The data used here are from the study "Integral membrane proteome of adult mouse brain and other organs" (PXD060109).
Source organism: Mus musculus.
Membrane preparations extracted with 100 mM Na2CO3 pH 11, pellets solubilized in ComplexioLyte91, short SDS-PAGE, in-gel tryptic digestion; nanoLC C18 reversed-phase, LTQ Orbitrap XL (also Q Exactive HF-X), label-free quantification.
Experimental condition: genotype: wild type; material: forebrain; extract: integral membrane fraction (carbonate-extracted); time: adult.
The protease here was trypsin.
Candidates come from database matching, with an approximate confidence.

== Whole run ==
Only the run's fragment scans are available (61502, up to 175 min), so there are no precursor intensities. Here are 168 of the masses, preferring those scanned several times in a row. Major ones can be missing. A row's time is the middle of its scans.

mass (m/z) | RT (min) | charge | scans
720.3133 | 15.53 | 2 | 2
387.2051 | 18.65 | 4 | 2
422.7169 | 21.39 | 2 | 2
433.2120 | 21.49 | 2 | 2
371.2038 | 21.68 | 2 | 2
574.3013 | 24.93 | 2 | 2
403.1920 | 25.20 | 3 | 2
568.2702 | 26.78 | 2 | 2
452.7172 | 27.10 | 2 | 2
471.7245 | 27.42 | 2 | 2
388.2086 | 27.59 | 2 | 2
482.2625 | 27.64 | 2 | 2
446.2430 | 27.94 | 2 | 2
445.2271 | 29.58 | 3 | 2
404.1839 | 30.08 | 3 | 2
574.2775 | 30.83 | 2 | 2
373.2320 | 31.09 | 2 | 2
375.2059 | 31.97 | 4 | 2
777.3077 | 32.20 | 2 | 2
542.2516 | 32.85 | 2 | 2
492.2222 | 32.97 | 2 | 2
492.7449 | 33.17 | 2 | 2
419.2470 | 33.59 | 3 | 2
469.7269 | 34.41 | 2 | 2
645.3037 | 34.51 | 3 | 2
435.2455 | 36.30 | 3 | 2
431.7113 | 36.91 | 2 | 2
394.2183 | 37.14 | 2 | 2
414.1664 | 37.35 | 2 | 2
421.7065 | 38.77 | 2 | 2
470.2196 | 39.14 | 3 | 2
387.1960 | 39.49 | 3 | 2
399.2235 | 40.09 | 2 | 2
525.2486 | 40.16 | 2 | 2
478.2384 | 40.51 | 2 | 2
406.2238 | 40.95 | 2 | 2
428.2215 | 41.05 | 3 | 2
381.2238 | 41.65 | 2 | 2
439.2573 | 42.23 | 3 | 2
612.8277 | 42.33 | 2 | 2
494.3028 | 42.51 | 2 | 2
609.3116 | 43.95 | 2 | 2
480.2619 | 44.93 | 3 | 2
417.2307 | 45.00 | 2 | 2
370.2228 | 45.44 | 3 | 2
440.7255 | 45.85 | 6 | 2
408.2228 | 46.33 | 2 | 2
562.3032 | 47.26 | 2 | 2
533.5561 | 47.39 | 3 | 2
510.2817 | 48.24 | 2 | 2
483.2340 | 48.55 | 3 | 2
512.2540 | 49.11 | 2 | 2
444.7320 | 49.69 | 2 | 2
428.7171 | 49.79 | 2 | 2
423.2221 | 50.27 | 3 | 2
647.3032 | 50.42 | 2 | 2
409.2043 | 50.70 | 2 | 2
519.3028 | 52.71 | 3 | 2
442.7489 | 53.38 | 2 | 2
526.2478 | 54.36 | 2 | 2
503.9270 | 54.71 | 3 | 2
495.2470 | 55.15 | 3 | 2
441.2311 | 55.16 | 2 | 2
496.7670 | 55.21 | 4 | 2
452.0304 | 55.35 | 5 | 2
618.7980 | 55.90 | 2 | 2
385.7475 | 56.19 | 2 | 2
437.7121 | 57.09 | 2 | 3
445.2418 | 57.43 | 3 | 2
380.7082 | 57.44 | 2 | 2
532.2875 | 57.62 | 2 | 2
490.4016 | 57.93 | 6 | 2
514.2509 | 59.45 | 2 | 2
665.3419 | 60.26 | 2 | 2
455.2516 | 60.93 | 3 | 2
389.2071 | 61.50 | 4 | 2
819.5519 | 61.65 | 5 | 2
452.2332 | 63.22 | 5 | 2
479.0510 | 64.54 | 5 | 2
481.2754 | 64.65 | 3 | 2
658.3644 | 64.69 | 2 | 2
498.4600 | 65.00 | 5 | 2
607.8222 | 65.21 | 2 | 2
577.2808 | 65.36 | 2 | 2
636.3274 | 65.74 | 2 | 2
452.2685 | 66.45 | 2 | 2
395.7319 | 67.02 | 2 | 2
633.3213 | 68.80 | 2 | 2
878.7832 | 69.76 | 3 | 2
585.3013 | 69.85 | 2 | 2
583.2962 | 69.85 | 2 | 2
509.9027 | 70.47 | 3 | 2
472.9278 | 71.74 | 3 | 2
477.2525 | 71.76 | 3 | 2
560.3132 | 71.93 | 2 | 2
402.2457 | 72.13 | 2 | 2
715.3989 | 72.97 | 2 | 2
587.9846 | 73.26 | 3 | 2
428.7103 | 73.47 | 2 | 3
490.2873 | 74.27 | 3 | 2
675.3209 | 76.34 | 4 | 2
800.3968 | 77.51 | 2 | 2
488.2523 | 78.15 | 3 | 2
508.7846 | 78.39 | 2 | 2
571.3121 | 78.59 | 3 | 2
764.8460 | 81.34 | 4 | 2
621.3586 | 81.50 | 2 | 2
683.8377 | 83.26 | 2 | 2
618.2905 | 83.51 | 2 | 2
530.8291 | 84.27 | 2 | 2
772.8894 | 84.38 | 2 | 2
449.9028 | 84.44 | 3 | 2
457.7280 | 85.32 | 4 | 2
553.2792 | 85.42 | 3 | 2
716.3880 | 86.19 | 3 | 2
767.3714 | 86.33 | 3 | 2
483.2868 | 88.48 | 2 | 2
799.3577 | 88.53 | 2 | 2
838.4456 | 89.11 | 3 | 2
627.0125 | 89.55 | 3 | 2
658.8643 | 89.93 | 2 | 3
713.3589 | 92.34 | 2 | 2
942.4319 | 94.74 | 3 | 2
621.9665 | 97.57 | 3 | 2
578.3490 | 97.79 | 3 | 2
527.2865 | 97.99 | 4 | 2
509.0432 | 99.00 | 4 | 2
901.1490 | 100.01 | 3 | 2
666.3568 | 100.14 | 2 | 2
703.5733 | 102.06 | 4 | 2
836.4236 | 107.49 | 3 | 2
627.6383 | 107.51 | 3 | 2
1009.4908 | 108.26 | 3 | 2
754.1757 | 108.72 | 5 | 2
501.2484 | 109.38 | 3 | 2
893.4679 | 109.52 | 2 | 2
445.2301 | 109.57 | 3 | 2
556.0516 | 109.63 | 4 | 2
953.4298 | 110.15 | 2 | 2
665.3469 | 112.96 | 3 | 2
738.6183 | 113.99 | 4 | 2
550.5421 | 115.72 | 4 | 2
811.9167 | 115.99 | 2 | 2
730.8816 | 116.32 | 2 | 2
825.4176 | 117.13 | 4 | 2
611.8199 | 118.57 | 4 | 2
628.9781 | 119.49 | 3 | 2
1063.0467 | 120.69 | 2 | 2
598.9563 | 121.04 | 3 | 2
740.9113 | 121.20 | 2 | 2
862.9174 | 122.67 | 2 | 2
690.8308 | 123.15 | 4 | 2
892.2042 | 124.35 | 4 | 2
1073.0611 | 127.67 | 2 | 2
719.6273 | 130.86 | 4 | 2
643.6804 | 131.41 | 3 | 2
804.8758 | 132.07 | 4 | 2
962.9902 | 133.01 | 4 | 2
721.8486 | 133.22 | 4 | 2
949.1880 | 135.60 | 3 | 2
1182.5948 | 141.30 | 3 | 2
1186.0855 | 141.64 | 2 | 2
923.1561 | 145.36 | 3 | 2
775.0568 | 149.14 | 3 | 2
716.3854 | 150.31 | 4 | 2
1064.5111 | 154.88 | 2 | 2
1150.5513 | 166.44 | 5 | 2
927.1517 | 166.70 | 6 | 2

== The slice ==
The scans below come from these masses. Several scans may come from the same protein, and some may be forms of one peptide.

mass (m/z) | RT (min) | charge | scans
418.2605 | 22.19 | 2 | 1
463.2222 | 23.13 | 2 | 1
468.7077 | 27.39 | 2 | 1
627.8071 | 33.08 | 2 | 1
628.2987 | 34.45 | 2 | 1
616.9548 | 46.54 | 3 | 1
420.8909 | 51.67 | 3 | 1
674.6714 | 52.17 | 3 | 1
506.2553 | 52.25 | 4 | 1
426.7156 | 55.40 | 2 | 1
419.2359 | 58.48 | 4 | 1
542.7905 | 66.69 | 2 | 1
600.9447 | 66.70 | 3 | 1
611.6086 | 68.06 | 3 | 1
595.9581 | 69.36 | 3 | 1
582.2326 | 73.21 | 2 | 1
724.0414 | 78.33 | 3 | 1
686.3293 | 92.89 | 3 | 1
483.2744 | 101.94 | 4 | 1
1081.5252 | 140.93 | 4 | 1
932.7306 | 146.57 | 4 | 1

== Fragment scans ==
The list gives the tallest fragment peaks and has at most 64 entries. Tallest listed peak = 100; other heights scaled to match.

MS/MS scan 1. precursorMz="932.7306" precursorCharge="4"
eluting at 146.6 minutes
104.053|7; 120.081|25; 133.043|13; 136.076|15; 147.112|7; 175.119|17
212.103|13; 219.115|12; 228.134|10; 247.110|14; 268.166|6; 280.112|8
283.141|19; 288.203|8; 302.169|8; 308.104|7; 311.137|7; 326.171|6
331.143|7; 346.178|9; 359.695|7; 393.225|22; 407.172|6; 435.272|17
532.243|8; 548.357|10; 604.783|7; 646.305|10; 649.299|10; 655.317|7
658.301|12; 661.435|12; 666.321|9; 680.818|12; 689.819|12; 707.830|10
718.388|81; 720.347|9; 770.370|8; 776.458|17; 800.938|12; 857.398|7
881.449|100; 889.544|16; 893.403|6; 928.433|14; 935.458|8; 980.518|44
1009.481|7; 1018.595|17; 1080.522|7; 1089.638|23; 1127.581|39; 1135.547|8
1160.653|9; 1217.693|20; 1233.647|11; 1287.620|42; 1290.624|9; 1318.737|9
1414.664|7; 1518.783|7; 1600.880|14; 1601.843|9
Putative IDs:
* PVAATNSESAMQQVLDNLGSLPNATGAAELDLIFLR via the M+1 peak | 98%
Source protein: MAGUK p55 subfamily member 2 (Mpp2, Q9WV34)
Fragment matches: 175.119 -> y1, 288.203 -> y2, 435.272 -> y3, 548.357 -> y4, 661.435 -> y5, 776.458 -> y6, 889.544 -> y7, 1018.595 -> y8, 1089.638 -> y9, 1160.653 -> y10, 1217.693 -> y11, 1318.737 -> y12, 1600.880 -> y15, 800.938 -> y15++, 268.166 -> b3, 770.370 -> b8, 857.398 -> b9, 928.433 -> b10, 1414.664 -> b14, 283.141 -> int(PNA), 331.143 -> int(AMQ), 104.053 -> imm. M, 120.081 -> imm. F

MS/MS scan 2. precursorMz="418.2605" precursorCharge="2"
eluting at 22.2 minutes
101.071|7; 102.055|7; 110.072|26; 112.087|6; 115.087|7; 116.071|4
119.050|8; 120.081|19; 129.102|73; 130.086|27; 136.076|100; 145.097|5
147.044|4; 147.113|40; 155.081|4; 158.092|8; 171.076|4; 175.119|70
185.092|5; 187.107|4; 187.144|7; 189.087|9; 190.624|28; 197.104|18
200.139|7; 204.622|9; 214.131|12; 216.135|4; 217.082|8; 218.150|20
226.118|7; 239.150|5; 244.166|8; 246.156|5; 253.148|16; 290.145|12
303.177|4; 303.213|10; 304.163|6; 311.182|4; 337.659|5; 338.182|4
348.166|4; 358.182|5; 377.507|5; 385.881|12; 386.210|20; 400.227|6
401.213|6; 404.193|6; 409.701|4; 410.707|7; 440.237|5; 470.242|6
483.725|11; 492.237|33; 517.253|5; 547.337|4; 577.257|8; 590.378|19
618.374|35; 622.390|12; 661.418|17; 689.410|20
Putative IDs:
* GRPPPLAK | 99%
Source protein: Protein FAM171B (Fam171b, Q14CH0)
Fragment matches: 147.113 -> y1, 218.150 -> y2, 622.390 -> y6, 214.131 -> b2, 311.182 -> b3, 204.622 -> b4++, 253.148 -> b5++, 618.374 -> b6, 689.410 -> b7, 129.102 -> y1-H2O, 130.086 -> y1-NH3, 200.139 -> y2-H2O, 197.104 -> b2-NH3, 590.378 -> a6, 661.418 -> a7, 112.087 -> imm. R-NH3

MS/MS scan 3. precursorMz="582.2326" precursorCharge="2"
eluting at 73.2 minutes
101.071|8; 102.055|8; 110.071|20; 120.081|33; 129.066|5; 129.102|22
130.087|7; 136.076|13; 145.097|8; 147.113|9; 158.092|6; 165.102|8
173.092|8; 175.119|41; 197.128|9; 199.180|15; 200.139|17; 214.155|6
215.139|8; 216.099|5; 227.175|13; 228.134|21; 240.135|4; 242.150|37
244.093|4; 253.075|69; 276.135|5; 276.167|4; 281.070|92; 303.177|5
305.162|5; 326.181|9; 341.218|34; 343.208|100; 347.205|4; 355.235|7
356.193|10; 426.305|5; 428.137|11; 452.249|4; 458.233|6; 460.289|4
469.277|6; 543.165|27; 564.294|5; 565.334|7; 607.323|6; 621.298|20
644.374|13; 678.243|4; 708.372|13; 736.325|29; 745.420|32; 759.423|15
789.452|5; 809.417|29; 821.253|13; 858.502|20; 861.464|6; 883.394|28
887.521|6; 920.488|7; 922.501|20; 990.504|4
Putative IDs:
* C[Pyro-carbamidomethyl]HFDYDPAR | 75%
Source protein: MAGUK p55 subfamily member 2 (Mpp2, Q9WV34), if the peptide is right
Fragment matches: 175.119 -> y1, 343.208 -> y3, 458.233 -> y4, 621.298 -> y5, 736.325 -> y6, 883.394 -> y7, 281.070 -> b2, 428.137 -> b3, 543.165 -> b4, 821.253 -> b6, 158.092 -> y1-NH3, 326.181 -> y3-NH3, 253.075 -> a2, 110.071 -> imm. H, 120.081 -> imm. F, 136.076 -> imm. Y

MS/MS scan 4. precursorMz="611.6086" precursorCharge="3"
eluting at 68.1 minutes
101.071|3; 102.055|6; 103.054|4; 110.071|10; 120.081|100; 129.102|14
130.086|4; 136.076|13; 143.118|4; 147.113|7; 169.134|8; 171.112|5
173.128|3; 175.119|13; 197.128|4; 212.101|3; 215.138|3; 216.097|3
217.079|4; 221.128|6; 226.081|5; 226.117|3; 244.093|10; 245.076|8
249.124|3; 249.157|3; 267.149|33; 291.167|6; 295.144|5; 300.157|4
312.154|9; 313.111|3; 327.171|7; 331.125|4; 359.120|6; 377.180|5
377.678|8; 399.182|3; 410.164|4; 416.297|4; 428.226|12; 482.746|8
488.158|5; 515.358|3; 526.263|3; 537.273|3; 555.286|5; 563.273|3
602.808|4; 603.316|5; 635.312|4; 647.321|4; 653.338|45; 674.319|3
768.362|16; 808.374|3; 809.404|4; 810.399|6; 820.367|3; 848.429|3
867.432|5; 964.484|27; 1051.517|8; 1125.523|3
Putative IDs:
* FFDENESPVDPQHGSK | 99%
Source protein: Protein GOLM2 (Golm2, Q6P2L7)
Fragment matches: 147.113 -> y1, 291.167 -> y3, 428.226 -> y4, 653.338 -> y6, 327.171 -> y6++, 768.362 -> y7, 867.432 -> y8, 964.484 -> y9, 482.746 -> y9++, 1051.517 -> y10, 526.263 -> y10++, 295.144 -> b2, 129.102 -> y1-H2O, 130.086 -> y1-NH3, 267.149 -> a2, 169.134 -> int(PV-CO), 197.128 -> int(PV), 216.097 -> int(EN-CO), 226.081 -> int(EN-H2O), 226.117 -> int(PQ), 244.093 -> int(EN), 245.076 -> int(DE), 312.154 -> int(PVD), 331.125 -> int(NES), 359.120 -> int(DEN), 101.071 -> imm. Q, 102.055 -> imm. E, 110.071 -> imm. H, 120.081 -> imm. F

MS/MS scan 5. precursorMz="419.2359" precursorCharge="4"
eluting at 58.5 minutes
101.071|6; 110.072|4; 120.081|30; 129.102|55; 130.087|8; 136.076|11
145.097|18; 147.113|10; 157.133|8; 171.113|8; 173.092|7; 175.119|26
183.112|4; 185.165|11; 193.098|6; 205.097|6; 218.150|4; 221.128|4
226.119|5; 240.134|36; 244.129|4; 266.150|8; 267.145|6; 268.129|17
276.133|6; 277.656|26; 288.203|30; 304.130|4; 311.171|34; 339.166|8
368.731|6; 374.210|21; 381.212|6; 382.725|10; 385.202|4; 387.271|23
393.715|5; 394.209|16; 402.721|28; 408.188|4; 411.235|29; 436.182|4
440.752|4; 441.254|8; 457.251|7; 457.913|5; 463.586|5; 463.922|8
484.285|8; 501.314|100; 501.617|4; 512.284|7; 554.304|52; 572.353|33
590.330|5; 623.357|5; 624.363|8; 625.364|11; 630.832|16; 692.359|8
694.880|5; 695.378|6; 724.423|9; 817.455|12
Putative IDs:
* TALKAEDKPQLFNAK | 99%
Source protein: Protein FAM171B (Fam171b, Q14CH0)
Fragment matches: 147.113 -> y1, 218.150 -> y2, 240.134 -> y4++, 817.455 -> y7, 630.832 -> y11++, 694.880 -> y12++, 463.586 -> y12+++, 173.092 -> b2, 129.102 -> y1-H2O, 130.087 -> y1-NH3, 145.097 -> a2, 101.071 -> imm. Q, 120.081 -> imm. F, 463.922 -> y12+++ iso1, 695.378 -> y12++ iso1

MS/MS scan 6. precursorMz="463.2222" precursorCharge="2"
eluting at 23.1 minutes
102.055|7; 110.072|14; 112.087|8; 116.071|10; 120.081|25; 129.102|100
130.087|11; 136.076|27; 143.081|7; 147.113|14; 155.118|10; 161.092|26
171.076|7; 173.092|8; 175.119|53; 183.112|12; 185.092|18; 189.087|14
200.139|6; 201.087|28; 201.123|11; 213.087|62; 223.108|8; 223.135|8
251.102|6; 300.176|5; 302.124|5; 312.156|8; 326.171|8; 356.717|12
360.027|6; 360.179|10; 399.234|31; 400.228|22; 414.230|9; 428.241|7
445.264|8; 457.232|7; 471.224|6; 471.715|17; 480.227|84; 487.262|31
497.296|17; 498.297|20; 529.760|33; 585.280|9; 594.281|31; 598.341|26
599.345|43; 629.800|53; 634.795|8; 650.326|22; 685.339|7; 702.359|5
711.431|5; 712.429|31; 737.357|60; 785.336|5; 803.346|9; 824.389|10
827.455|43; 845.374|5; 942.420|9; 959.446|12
Putative IDs:
* TSSYSPQR | 99%
Source protein: Protein FAM171B (Fam171b, Q14CH0)
Fragment matches: 175.119 -> y1, 400.228 -> y3, 487.262 -> y4, 650.326 -> y5, 737.357 -> y6, 824.389 -> y7, 189.087 -> b2, 360.179 -> y6-H2O++, 171.076 -> b2-H2O, 161.092 -> a2, 112.087 -> imm. R-NH3, 136.076 -> imm. Y

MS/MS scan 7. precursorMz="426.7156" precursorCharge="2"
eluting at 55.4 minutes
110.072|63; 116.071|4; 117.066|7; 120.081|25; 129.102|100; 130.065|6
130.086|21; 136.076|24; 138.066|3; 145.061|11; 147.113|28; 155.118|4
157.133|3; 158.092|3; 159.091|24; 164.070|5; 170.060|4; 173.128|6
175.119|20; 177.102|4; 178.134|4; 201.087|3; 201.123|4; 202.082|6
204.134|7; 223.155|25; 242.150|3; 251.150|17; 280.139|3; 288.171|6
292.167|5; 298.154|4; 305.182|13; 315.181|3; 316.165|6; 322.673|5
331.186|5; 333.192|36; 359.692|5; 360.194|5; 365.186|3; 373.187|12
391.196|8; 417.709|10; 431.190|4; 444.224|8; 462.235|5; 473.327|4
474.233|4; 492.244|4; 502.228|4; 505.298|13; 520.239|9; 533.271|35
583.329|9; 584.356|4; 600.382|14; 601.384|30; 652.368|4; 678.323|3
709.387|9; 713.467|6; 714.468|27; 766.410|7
Putative IDs:
* KGFEDTR | 40%
Source protein: Nebulin-related-anchoring protein (Nrap, Q80XB4), if the peptide is right
Fragment matches: 175.119 -> y1, 391.196 -> y3, 520.239 -> y4, 333.192 -> b3, 462.235 -> b4, 678.323 -> b6, 158.092 -> y1-NH3, 373.187 -> y3-H2O, 502.228 -> y4-H2O, 315.181 -> b3-H2O, 316.165 -> b3-NH3, 444.224 -> b4-H2O, 417.709 -> prec-H2O++, 120.081 -> imm. F
Apparently also in the isolation window: SGGFSITGK [z=2] - 145.061 -> b2, 147.113 -> y1, 202.082 -> b3, 204.134 -> y2, 305.182 -> y3, 505.298 -> y5, 652.368 -> y6, 709.387 -> y7, 766.410 -> y8

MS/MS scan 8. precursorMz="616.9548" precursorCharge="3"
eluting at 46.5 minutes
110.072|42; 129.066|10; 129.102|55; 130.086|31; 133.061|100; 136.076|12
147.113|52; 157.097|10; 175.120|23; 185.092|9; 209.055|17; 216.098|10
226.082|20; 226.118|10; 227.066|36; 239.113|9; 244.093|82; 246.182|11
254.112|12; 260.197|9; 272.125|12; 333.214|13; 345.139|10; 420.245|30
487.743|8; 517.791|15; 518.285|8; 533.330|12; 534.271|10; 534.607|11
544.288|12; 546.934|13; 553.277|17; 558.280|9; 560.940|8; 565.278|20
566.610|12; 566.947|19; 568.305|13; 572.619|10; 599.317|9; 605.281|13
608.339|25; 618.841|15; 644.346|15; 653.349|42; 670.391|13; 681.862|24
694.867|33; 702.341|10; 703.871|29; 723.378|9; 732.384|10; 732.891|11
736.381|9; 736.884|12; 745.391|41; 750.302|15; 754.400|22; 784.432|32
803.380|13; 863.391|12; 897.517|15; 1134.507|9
Putative IDs:
* DQTTS[Phospho]TTHINHISSVK | 95%
Source protein: Protein FAM171B (Fam171b, Q14CH0)
Fragment matches: 147.113 -> y1, 246.182 -> y2, 333.214 -> y3, 420.245 -> y4, 533.330 -> y5, 670.391 -> y6, 784.432 -> y7, 897.517 -> y8, 517.791 -> y9++, 618.841 -> y11++, 702.341 -> y12++, 803.380 -> y14++, 244.093 -> b2, 345.139 -> b3, 129.102 -> y1-H2O, 130.086 -> y1-NH3, 703.871 -> y13-H3PO4++, 754.400 -> y14-H3PO4++, 226.082 -> b2-H2O, 227.066 -> b2-NH3, 216.098 -> a2, 239.113 -> int(TH), 110.072 -> imm. H

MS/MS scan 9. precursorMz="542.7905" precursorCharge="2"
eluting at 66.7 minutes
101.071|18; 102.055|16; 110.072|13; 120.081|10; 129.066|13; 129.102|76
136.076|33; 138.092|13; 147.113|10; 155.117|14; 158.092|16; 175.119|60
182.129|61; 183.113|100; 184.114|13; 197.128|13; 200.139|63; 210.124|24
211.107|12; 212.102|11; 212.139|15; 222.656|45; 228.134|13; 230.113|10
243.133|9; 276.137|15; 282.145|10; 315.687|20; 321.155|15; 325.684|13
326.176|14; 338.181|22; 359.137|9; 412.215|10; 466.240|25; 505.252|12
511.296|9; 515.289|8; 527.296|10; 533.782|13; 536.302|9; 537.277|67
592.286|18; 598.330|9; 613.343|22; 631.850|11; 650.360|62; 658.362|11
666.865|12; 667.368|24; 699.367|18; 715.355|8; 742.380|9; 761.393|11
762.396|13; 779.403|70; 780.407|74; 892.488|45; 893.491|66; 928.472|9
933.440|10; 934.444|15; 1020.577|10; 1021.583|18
Putative IDs:
* [Gln->pyro-Glu]-QLTEADLRR | 55%
* KRM[Oxidation]MLAYR | 5%
Source protein: MAGUK p55 subfamily member 2 (Mpp2, Q9WV34), if the peptide is right
Fragment matches, taking the likeliest candidate: 175.119 -> y1, 315.687 -> y5++, 326.176 -> b3, 158.092 -> y1-NH3, 613.343 -> y5-NH3, 742.380 -> y6-NH3, 197.128 -> a2, 533.782 -> prec-H2O++, 101.071 -> imm. Q, 102.055 -> imm. E
Apparently also in the isolation window: QVAGTM[Oxidation]KLELAQYR [z=3] - 228.134 -> b2, 338.181 -> y2, 466.240 -> y3, 537.277 -> y4, 650.360 -> y5, 779.403 -> y6, 892.488 -> y7, 1020.577 -> y8

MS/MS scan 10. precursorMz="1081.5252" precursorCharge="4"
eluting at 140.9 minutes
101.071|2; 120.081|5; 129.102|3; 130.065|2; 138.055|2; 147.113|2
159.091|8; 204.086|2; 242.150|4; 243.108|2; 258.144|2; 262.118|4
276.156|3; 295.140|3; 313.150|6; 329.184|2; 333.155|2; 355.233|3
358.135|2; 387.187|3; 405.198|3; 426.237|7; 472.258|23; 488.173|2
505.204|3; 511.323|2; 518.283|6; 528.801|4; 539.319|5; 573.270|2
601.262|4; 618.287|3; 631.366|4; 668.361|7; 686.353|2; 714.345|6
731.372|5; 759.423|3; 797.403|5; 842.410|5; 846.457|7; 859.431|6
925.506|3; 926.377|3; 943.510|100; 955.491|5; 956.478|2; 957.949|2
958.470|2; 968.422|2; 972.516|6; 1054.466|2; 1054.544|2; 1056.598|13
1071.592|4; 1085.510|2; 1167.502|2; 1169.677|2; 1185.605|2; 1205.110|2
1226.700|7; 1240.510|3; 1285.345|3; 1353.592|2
Putative IDs:
* FNAGDLLQIVNQDDANWWQAC[Carbamidomethyl]HVEGGSAGLIPSQLLEEK | 99%
Source protein: MAGUK p55 subfamily member 2 (Mpp2, Q9WV34)
Fragment matches: 147.113 -> y1, 276.156 -> y2, 405.198 -> y3, 518.283 -> y4, 631.366 -> y5, 759.423 -> y6, 846.457 -> y7, 943.510 -> y8, 472.258 -> y8++, 1056.598 -> y9, 528.801 -> y9++, 1169.677 -> y10, 1226.700 -> y11, 262.118 -> b2, 333.155 -> b3, 505.204 -> b5, 618.287 -> b6, 731.372 -> b7, 859.431 -> b8, 972.516 -> b9, 1071.592 -> b10, 129.102 -> y1-H2O, 258.144 -> y2-H2O, 387.187 -> y3-H2O, 925.506 -> y8-H2O, 488.173 -> b5-NH3, 601.262 -> b6-NH3, 714.345 -> b7-NH3, 842.410 -> b8-NH3, 955.491 -> b9-NH3, 242.150 -> int(LQ), 243.108 -> int(NQ), 295.140 -> int(PSQ-H2O), 313.150 -> int(PSQ), 329.184 -> int(SQL), 355.233 -> int(LLQ), 358.135 -> int(NQD), 426.237 -> int(IPSQ), 539.319 -> int(PSQLL), 668.361 -> int(PSQLLE), 101.071 -> imm. Q, 120.081 -> imm. F, 159.091 -> imm. W

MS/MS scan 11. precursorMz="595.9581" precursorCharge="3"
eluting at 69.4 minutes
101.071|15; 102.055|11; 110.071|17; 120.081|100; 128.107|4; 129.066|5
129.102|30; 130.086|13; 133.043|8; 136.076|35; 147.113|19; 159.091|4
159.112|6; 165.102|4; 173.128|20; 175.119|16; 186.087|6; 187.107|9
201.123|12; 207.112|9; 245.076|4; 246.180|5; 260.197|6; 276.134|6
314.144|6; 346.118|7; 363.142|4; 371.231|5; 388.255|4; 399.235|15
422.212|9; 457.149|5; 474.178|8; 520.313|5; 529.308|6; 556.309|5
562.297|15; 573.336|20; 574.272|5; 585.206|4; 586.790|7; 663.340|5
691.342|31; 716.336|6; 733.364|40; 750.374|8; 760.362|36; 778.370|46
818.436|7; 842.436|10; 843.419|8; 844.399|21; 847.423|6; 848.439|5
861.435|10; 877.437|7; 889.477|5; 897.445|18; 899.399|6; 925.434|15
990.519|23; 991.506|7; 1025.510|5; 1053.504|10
Putative IDs:
* RLEYESFQC[Carbamidomethyl]GQQIK | 99%
Source protein: Protein GOLM2 (Golm2, Q6P2L7)
Fragment matches: 147.113 -> y1, 260.197 -> y2, 388.255 -> y3, 573.336 -> y5, 733.364 -> y6, 399.235 -> b3, 562.297 -> b4, 691.342 -> b5, 778.370 -> b6, 925.434 -> b7, 1053.504 -> b8, 129.102 -> y1-H2O, 130.086 -> y1-NH3, 371.231 -> y3-NH3, 556.309 -> y5-NH3, 716.336 -> y6-NH3, 844.399 -> y7-NH3, 760.362 -> b6-H2O, 750.374 -> a6, 897.445 -> a7, 1025.510 -> a8, 186.087 -> int(GQ), 276.134 -> int(FQ), 314.144 -> int(GQQ), 346.118 -> int(QC[Carbamidomethyl]G), 474.178 -> int(QC[Carbamidomethyl]GQ), 101.071 -> imm. Q, 102.055 -> imm. E, 120.081 -> imm. F, 133.043 -> imm. C(cam), 136.076 -> imm. Y

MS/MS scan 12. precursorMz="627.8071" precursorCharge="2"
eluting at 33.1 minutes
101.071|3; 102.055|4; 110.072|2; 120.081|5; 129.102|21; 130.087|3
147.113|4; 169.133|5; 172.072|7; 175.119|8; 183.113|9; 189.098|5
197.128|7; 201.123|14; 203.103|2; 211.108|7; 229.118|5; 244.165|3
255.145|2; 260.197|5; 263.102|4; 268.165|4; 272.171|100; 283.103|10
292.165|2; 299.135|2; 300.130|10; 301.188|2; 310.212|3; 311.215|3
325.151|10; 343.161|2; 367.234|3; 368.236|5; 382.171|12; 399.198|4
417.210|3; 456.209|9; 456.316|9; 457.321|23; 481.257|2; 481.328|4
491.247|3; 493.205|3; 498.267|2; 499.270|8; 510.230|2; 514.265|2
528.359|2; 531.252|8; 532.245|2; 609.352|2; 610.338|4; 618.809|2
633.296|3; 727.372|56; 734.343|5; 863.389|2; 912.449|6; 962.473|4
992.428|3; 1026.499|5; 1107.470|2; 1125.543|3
Putative IDs:
* EVNGQPVGSDPR | 99%
Source protein: MAGUK p55 subfamily member 2 (Mpp2, Q9WV34)
Fragment matches: 175.119 -> y1, 272.171 -> y2, 531.252 -> y5, 727.372 -> y7, 912.449 -> y9, 1026.499 -> y10, 229.118 -> b2, 343.161 -> b3, 255.145 -> y2-NH3, 211.108 -> b2-H2O, 325.151 -> b3-H2O, 382.171 -> b4-H2O, 510.230 -> b5-H2O, 102.055 -> a1, 201.123 -> a2, 169.133 -> int(PV-CO), 172.072 -> int(NG), 197.128 -> int(PV), 300.130 -> int(NGQ), 399.198 -> int(VNGQ), 456.209 -> int(PVGSD), 101.071 -> imm. Q

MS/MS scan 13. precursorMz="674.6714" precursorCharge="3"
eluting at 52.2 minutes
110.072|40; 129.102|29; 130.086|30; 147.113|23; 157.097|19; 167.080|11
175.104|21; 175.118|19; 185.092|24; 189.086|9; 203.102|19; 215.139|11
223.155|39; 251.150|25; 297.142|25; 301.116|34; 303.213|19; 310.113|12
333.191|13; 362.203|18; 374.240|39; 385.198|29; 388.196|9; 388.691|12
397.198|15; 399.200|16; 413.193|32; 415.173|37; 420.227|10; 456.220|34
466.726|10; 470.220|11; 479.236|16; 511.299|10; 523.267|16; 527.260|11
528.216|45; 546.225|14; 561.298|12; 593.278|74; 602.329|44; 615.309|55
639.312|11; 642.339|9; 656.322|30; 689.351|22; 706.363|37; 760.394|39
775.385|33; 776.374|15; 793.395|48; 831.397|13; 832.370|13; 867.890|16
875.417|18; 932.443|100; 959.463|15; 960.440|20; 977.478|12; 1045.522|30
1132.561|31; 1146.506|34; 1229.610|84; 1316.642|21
Putative IDs:
* HINNNLSPSLGDAQEEKR | 99%
Source protein: Protein FAM171B (Fam171b, Q14CH0)
Fragment matches: 175.118 -> y1, 303.213 -> y2, 561.298 -> y4, 689.351 -> y5, 760.394 -> y6, 875.417 -> y7, 932.443 -> y8, 466.726 -> y8++, 1045.522 -> y9, 523.267 -> y9++, 1132.561 -> y10, 1229.610 -> y11, 615.309 -> y11++, 1316.642 -> y12, 251.150 -> b2, 479.236 -> b4, 593.278 -> b5, 297.142 -> b5++, 706.363 -> b6, 793.395 -> b7, 397.198 -> b7++, 977.478 -> b9, 775.385 -> b7-H2O, 776.374 -> b7-NH3, 388.196 -> b7-H2O++, 388.691 -> b7-NH3++, 959.463 -> b9-H2O, 223.155 -> a2, 157.097 -> int(SP-CO), 167.080 -> int(SP-H2O), 185.092 -> int(SP), 456.220 -> int(INNN), 470.220 -> int(PSLGD), 110.072 -> imm. H

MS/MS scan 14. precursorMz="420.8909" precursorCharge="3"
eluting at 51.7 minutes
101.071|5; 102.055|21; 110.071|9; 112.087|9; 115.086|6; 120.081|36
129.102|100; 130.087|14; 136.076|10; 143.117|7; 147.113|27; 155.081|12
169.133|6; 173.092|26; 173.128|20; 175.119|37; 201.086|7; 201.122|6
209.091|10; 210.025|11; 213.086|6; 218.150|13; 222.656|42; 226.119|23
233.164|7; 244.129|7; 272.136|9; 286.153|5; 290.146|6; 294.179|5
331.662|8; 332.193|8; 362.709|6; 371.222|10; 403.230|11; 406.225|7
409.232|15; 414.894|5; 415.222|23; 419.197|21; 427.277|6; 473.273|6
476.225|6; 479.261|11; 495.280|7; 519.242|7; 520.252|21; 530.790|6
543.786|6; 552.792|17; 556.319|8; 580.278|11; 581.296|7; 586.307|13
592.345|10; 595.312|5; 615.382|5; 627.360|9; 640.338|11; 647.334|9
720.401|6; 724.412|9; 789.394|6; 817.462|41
Compared with scan 5, this peptide measures about 413.26 Da lighter. Recurring here: scan 5's y1, y2 and y7.
Putative IDs:
* AEDKPQLFNAK | 99%
Source protein: Protein FAM171B (Fam171b, Q14CH0)
Fragment matches: 147.113 -> y1, 218.150 -> y2, 332.193 -> y3, 479.261 -> y4, 592.345 -> y5, 720.401 -> y6, 817.462 -> y7, 409.232 -> y7++, 473.273 -> y8++, 530.790 -> y9++, 595.312 -> y10++, 201.086 -> b2, 129.102 -> y1-H2O, 130.087 -> y1-NH3, 201.122 -> y2-NH3, 586.307 -> y10-H2O++, 173.092 -> a2, 101.071 -> imm. Q, 102.055 -> imm. E, 120.081 -> imm. F

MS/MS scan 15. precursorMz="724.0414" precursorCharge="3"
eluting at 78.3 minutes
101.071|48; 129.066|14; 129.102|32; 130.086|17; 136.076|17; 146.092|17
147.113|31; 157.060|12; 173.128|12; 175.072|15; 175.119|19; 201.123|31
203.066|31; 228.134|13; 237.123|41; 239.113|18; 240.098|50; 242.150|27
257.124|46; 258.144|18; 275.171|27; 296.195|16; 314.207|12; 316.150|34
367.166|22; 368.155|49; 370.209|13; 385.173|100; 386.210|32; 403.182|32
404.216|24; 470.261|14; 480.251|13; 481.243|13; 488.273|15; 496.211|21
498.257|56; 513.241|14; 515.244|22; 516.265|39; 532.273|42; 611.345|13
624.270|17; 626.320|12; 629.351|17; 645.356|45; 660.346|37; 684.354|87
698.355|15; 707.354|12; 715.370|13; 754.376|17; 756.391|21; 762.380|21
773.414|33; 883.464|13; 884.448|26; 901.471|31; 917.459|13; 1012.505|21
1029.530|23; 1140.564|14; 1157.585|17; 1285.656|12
Putative IDs:
* SDLSLIQQQQQQQLQEQK | 99%
Source protein: a variant or close relative of Protein FAM171B (Fam171b, Q14CH0)
Fragment matches: 147.113 -> y1, 275.171 -> y2, 404.216 -> y3, 532.273 -> y4, 645.356 -> y5, 773.414 -> y6, 901.471 -> y7, 1029.530 -> y8, 1157.585 -> y9, 1285.656 -> y10, 707.354 -> y11++, 203.066 -> b2, 316.150 -> b3, 403.182 -> b4, 516.265 -> b5, 629.351 -> b6, 129.102 -> y1-H2O, 130.086 -> y1-NH3, 258.144 -> y2-NH3, 515.244 -> y4-NH3, 756.391 -> y6-NH3, 883.464 -> y7-H2O, 884.448 -> y7-NH3, 1012.505 -> y8-NH3, 1140.564 -> y9-NH3, 698.355 -> y11-H2O++, 762.380 -> y12-H2O++, 385.173 -> b4-H2O, 498.257 -> b5-H2O, 611.345 -> b6-H2O, 175.072 -> a2, 488.273 -> a5, 173.128 -> int(LS-CO), 201.123 -> int(LS), 242.150 -> int(IQ), 257.124 -> int(QQ), 296.195 -> int(LSL-H2O), 314.207 -> int(LSL), 370.209 -> int(IQQ), 513.241 -> int(QQQQ), 101.071 -> imm. Q

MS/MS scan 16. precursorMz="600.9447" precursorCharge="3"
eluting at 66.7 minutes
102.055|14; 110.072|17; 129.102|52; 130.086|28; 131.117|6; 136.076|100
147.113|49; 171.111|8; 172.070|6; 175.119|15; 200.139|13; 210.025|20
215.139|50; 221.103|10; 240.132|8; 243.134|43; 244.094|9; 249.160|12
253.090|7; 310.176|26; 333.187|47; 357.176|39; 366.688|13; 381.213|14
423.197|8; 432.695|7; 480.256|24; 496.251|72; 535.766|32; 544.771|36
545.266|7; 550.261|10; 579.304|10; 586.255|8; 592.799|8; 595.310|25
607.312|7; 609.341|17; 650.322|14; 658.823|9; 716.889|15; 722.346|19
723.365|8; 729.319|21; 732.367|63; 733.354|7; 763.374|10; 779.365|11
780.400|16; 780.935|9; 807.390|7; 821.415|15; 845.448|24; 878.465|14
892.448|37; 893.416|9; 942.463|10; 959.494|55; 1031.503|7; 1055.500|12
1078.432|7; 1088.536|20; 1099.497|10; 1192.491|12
Putative IDs:
* YLEHGEYEGNLYGTR | 99%
Source protein: MAGUK p55 subfamily member 2 (Mpp2, Q9WV34)
Fragment matches: 175.119 -> y1, 333.187 -> y3, 496.251 -> y4, 609.341 -> y5, 780.400 -> y7, 729.319 -> b6, 1192.491 -> b10, 763.374 -> y7-NH3, 249.160 -> a2, 102.055 -> imm. E, 110.072 -> imm. H, 136.076 -> imm. Y

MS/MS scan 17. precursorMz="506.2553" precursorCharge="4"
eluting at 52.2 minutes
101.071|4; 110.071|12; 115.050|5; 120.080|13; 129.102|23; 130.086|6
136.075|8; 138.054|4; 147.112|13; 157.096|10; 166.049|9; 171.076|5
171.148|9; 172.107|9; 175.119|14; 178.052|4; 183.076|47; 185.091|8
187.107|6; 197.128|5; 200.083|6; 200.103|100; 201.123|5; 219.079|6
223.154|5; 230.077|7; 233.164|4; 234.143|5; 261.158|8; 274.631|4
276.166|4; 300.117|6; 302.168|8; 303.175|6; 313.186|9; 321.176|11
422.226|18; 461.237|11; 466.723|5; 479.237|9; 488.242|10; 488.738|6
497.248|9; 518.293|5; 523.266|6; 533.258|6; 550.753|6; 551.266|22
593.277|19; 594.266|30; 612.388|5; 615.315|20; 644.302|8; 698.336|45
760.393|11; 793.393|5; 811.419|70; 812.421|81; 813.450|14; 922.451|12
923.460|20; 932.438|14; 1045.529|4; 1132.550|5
Same neutral mass as scan 13, at another charge and at about the same time. Recurring here: that scan's y1, y6, y8, y8++, y9, y9++, y10 and y11++.
Putative IDs:
* HINNNLSPSLGDAQEEKR | 90%
Source protein: Protein FAM171B (Fam171b, Q14CH0)
Fragment matches: 175.119 -> y1, 760.393 -> y6, 932.438 -> y8, 466.723 -> y8++, 1045.529 -> y9, 523.266 -> y9++, 1132.550 -> y10, 615.315 -> y11++, 479.237 -> b4, 593.277 -> b5, 793.393 -> b7, 223.154 -> a2, 101.071 -> imm. Q, 110.071 -> imm. H

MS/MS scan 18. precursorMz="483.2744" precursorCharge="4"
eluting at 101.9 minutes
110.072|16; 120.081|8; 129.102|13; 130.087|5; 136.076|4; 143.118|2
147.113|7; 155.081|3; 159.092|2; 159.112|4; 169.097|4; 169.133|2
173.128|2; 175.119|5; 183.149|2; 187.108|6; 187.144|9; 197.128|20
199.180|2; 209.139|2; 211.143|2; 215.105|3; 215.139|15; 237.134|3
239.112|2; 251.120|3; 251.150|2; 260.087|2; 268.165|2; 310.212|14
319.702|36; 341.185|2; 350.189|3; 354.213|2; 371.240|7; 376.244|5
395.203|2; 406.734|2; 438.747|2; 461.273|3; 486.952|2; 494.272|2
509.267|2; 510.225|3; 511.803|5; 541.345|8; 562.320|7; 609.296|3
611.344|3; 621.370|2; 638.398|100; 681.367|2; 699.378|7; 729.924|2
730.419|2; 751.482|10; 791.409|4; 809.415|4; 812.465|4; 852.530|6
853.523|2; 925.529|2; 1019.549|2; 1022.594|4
Putative IDs:
* VDGSIHVSLPLLHTSNIK | 99%
Source protein: Protein FAM171B (Fam171b, Q14CH0)
Fragment matches: 147.113 -> y1, 461.273 -> y4, 562.320 -> y5, 699.378 -> y6, 350.189 -> y6++, 812.465 -> y7, 406.734 -> y7++, 1022.594 -> y9, 511.803 -> y9++, 729.924 -> y13++, 486.952 -> y13+++, 215.105 -> b2, 609.296 -> b6, 129.102 -> y1-H2O, 130.087 -> y1-NH3, 681.367 -> y6-H2O, 341.185 -> y6-H2O++, 494.272 -> b10-H2O++, 187.108 -> a2, 260.087 -> int(DGS), 395.203 -> int(GSIH), 110.072 -> imm. H

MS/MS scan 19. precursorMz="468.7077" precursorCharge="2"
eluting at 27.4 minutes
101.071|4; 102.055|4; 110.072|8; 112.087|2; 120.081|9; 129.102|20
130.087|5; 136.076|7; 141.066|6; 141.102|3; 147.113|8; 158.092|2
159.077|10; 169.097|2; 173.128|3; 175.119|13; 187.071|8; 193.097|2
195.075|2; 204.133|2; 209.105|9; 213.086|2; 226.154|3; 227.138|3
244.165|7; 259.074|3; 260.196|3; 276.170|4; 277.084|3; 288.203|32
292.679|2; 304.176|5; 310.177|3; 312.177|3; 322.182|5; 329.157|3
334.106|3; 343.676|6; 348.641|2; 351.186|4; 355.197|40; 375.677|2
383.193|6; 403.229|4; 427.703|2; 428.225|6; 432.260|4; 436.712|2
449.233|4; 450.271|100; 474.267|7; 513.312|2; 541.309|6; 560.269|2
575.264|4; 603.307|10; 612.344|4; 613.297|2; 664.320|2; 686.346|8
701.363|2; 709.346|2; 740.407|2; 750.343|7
Putative IDs:
* GEM[Oxidation]EADIR | 99%
Source protein: MAGUK p55 subfamily member 2 (Mpp2, Q9WV34)
Fragment matches: 175.119 -> y1, 288.203 -> y2, 403.229 -> y3, 474.267 -> y4, 603.307 -> y5, 750.343 -> y6, 375.677 -> y6++, 187.071 -> b2, 334.106 -> b3, 158.092 -> y1-NH3, 686.346 -> y6-CH4SO, 343.676 -> y6-CH4SO++, 159.077 -> a2, 102.055 -> imm. E, 112.087 -> imm. R-NH3

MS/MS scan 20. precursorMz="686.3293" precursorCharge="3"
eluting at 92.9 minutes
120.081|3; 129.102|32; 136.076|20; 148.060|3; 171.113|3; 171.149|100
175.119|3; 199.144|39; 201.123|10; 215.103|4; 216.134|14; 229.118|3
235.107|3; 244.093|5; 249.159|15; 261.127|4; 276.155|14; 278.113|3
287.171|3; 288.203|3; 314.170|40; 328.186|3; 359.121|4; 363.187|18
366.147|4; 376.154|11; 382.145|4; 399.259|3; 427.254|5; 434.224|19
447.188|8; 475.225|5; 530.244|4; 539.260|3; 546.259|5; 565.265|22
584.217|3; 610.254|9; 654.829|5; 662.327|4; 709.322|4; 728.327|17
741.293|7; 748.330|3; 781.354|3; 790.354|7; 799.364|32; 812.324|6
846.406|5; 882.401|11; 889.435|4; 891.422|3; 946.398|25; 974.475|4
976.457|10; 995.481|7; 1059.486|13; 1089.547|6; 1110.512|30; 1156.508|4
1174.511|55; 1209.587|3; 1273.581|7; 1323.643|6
Putative IDs:
* IYNEDVSFLSVNHNYSR | 90%
Source protein: Protein FAM171B (Fam171b, Q14CH0)
Fragment matches: 175.119 -> y1, 539.260 -> y4, 790.354 -> y6, 889.435 -> y7, 976.457 -> y8, 1089.547 -> y9, 1323.643 -> y11, 662.327 -> y11++, 261.127 -> y4-H2O++, 882.401 -> y15-NH3++, 249.159 -> a2, 120.081 -> imm. F, 136.076 -> imm. Y
Apparently also in the isolation window: VVDLM[Oxidation]AYMASKE [z=2] - 148.060 -> y1, 199.144 -> b2, 276.155 -> y2, 314.170 -> b3, 363.187 -> y3, 427.254 -> b4, 434.224 -> y4, 565.265 -> y5, 728.327 -> y6, 799.364 -> y7, 946.398 -> y8, 1059.486 -> y9, 1174.511 -> y10, 1273.581 -> y11

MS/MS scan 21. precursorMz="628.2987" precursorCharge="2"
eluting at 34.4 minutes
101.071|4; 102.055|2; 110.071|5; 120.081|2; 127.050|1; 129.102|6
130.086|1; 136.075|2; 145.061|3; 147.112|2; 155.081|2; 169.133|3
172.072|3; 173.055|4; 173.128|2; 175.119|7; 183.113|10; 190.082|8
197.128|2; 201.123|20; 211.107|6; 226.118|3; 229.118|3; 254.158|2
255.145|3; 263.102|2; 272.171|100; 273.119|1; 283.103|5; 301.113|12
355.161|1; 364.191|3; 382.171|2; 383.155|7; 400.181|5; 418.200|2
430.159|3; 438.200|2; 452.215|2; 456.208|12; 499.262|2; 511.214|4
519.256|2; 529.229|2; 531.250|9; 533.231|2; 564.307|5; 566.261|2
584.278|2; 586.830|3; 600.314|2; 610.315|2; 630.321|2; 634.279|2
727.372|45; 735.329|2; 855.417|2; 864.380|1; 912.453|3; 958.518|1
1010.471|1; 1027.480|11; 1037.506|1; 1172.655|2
Relative to scan 12, this peptide measures about 0.98 Da heavier. Recurring here: scan 12's b2, y1, y2, y5, y7 and y9. Shifted by that mass: scan 12's y10 to 1027.480.
Putative IDs:
* EVN[Deamidated]GQPVGSDPR | 98%
Source protein: MAGUK p55 subfamily member 2 (Mpp2, Q9WV34)
Fragment matches: 175.119 -> y1, 272.171 -> y2, 531.250 -> y5, 630.321 -> y6, 727.372 -> y7, 364.191 -> y7++, 912.453 -> y9, 1027.480 -> y10, 229.118 -> b2, 529.229 -> b5, 255.145 -> y2-NH3, 211.107 -> b2-H2O, 383.155 -> b4-H2O, 511.214 -> b5-H2O, 102.055 -> a1, 201.123 -> a2, 127.050 -> int(GS-H2O), 145.061 -> int(GS), 169.133 -> int(PV-CO), 173.055 -> int(N[Deamidated]G), 197.128 -> int(PV), 226.118 -> int(QP), 301.113 -> int(N[Deamidated]GQ), 400.181 -> int(VN[Deamidated]GQ), 456.208 -> int(PVGSD), 101.071 -> imm. Q

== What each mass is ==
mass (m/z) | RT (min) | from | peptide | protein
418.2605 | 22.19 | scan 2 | GRPPPLAK | Fam171b
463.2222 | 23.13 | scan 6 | TSSYSPQR | Fam171b
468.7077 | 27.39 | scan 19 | GEM[Oxidation]EADIR | Mpp2
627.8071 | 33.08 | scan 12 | EVNGQPVGSDPR | Mpp2
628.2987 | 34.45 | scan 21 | EVN[Deamidated]GQPVGSDPR | Mpp2
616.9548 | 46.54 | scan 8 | DQTTS[Phospho]TTHINHISSVK | Fam171b
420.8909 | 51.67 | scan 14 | AEDKPQLFNAK | Fam171b
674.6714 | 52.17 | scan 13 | HINNNLSPSLGDAQEEKR | Fam171b
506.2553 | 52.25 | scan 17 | HINNNLSPSLGDAQEEKR | Fam171b
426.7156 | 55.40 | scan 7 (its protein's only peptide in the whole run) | KGFEDTR (only a guess) | Nrap, if the peptide is right (rests on one peptide)
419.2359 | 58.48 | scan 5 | TALKAEDKPQLFNAK | Fam171b
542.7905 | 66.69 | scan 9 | [Gln->pyro-Glu]-QLTEADLRR (uncertain) | Mpp2, if the peptide is right
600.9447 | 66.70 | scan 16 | YLEHGEYEGNLYGTR | Mpp2
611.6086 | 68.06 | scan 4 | FFDENESPVDPQHGSK | Golm2
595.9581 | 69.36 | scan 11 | RLEYESFQC[Carbamidomethyl]GQQIK | Golm2
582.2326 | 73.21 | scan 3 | C[Pyro-carbamidomethyl]HFDYDPAR (uncertain) | Mpp2, if the peptide is right
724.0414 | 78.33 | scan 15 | SDLSLIQQQQQQQLQEQK | a variant or close relative of Fam171b
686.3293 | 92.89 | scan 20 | IYNEDVSFLSVNHNYSR | Fam171b
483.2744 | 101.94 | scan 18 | VDGSIHVSLPLLHTSNIK | Fam171b
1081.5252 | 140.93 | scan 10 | FNAGDLLQIVNQDDANWWQAC[Carbamidomethyl]HVEGGSAGLIPSQLLEEK | Mpp2
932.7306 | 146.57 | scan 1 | PVAATNSESAMQQVLDNLGSLPNATGAAELDLIFLR via the M+1 peak | Mpp2

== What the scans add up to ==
- Scans 1, 10, 12, 16, 19 and 21: 5 peptides of MAGUK p55 subfamily member 2 (Mpp2, Q9WV34). These scans cover residues 2-37, 187-198, 253-291, 405-412 and 416-430 of its 552 residues. Scans 3 and 9 may belong here too.
- Scans 2, 5, 6, 8, 13, 14, 15, 17, 18 and 20: 9 peptides of Protein FAM171B (Fam171b, Q14CH0) or of its close relatives.
- Scans 4 and 11: 2 peptides of Protein GOLM2 (Golm2, Q6P2L7). These scans cover residues 157-170 and 359-374 of its 435 residues.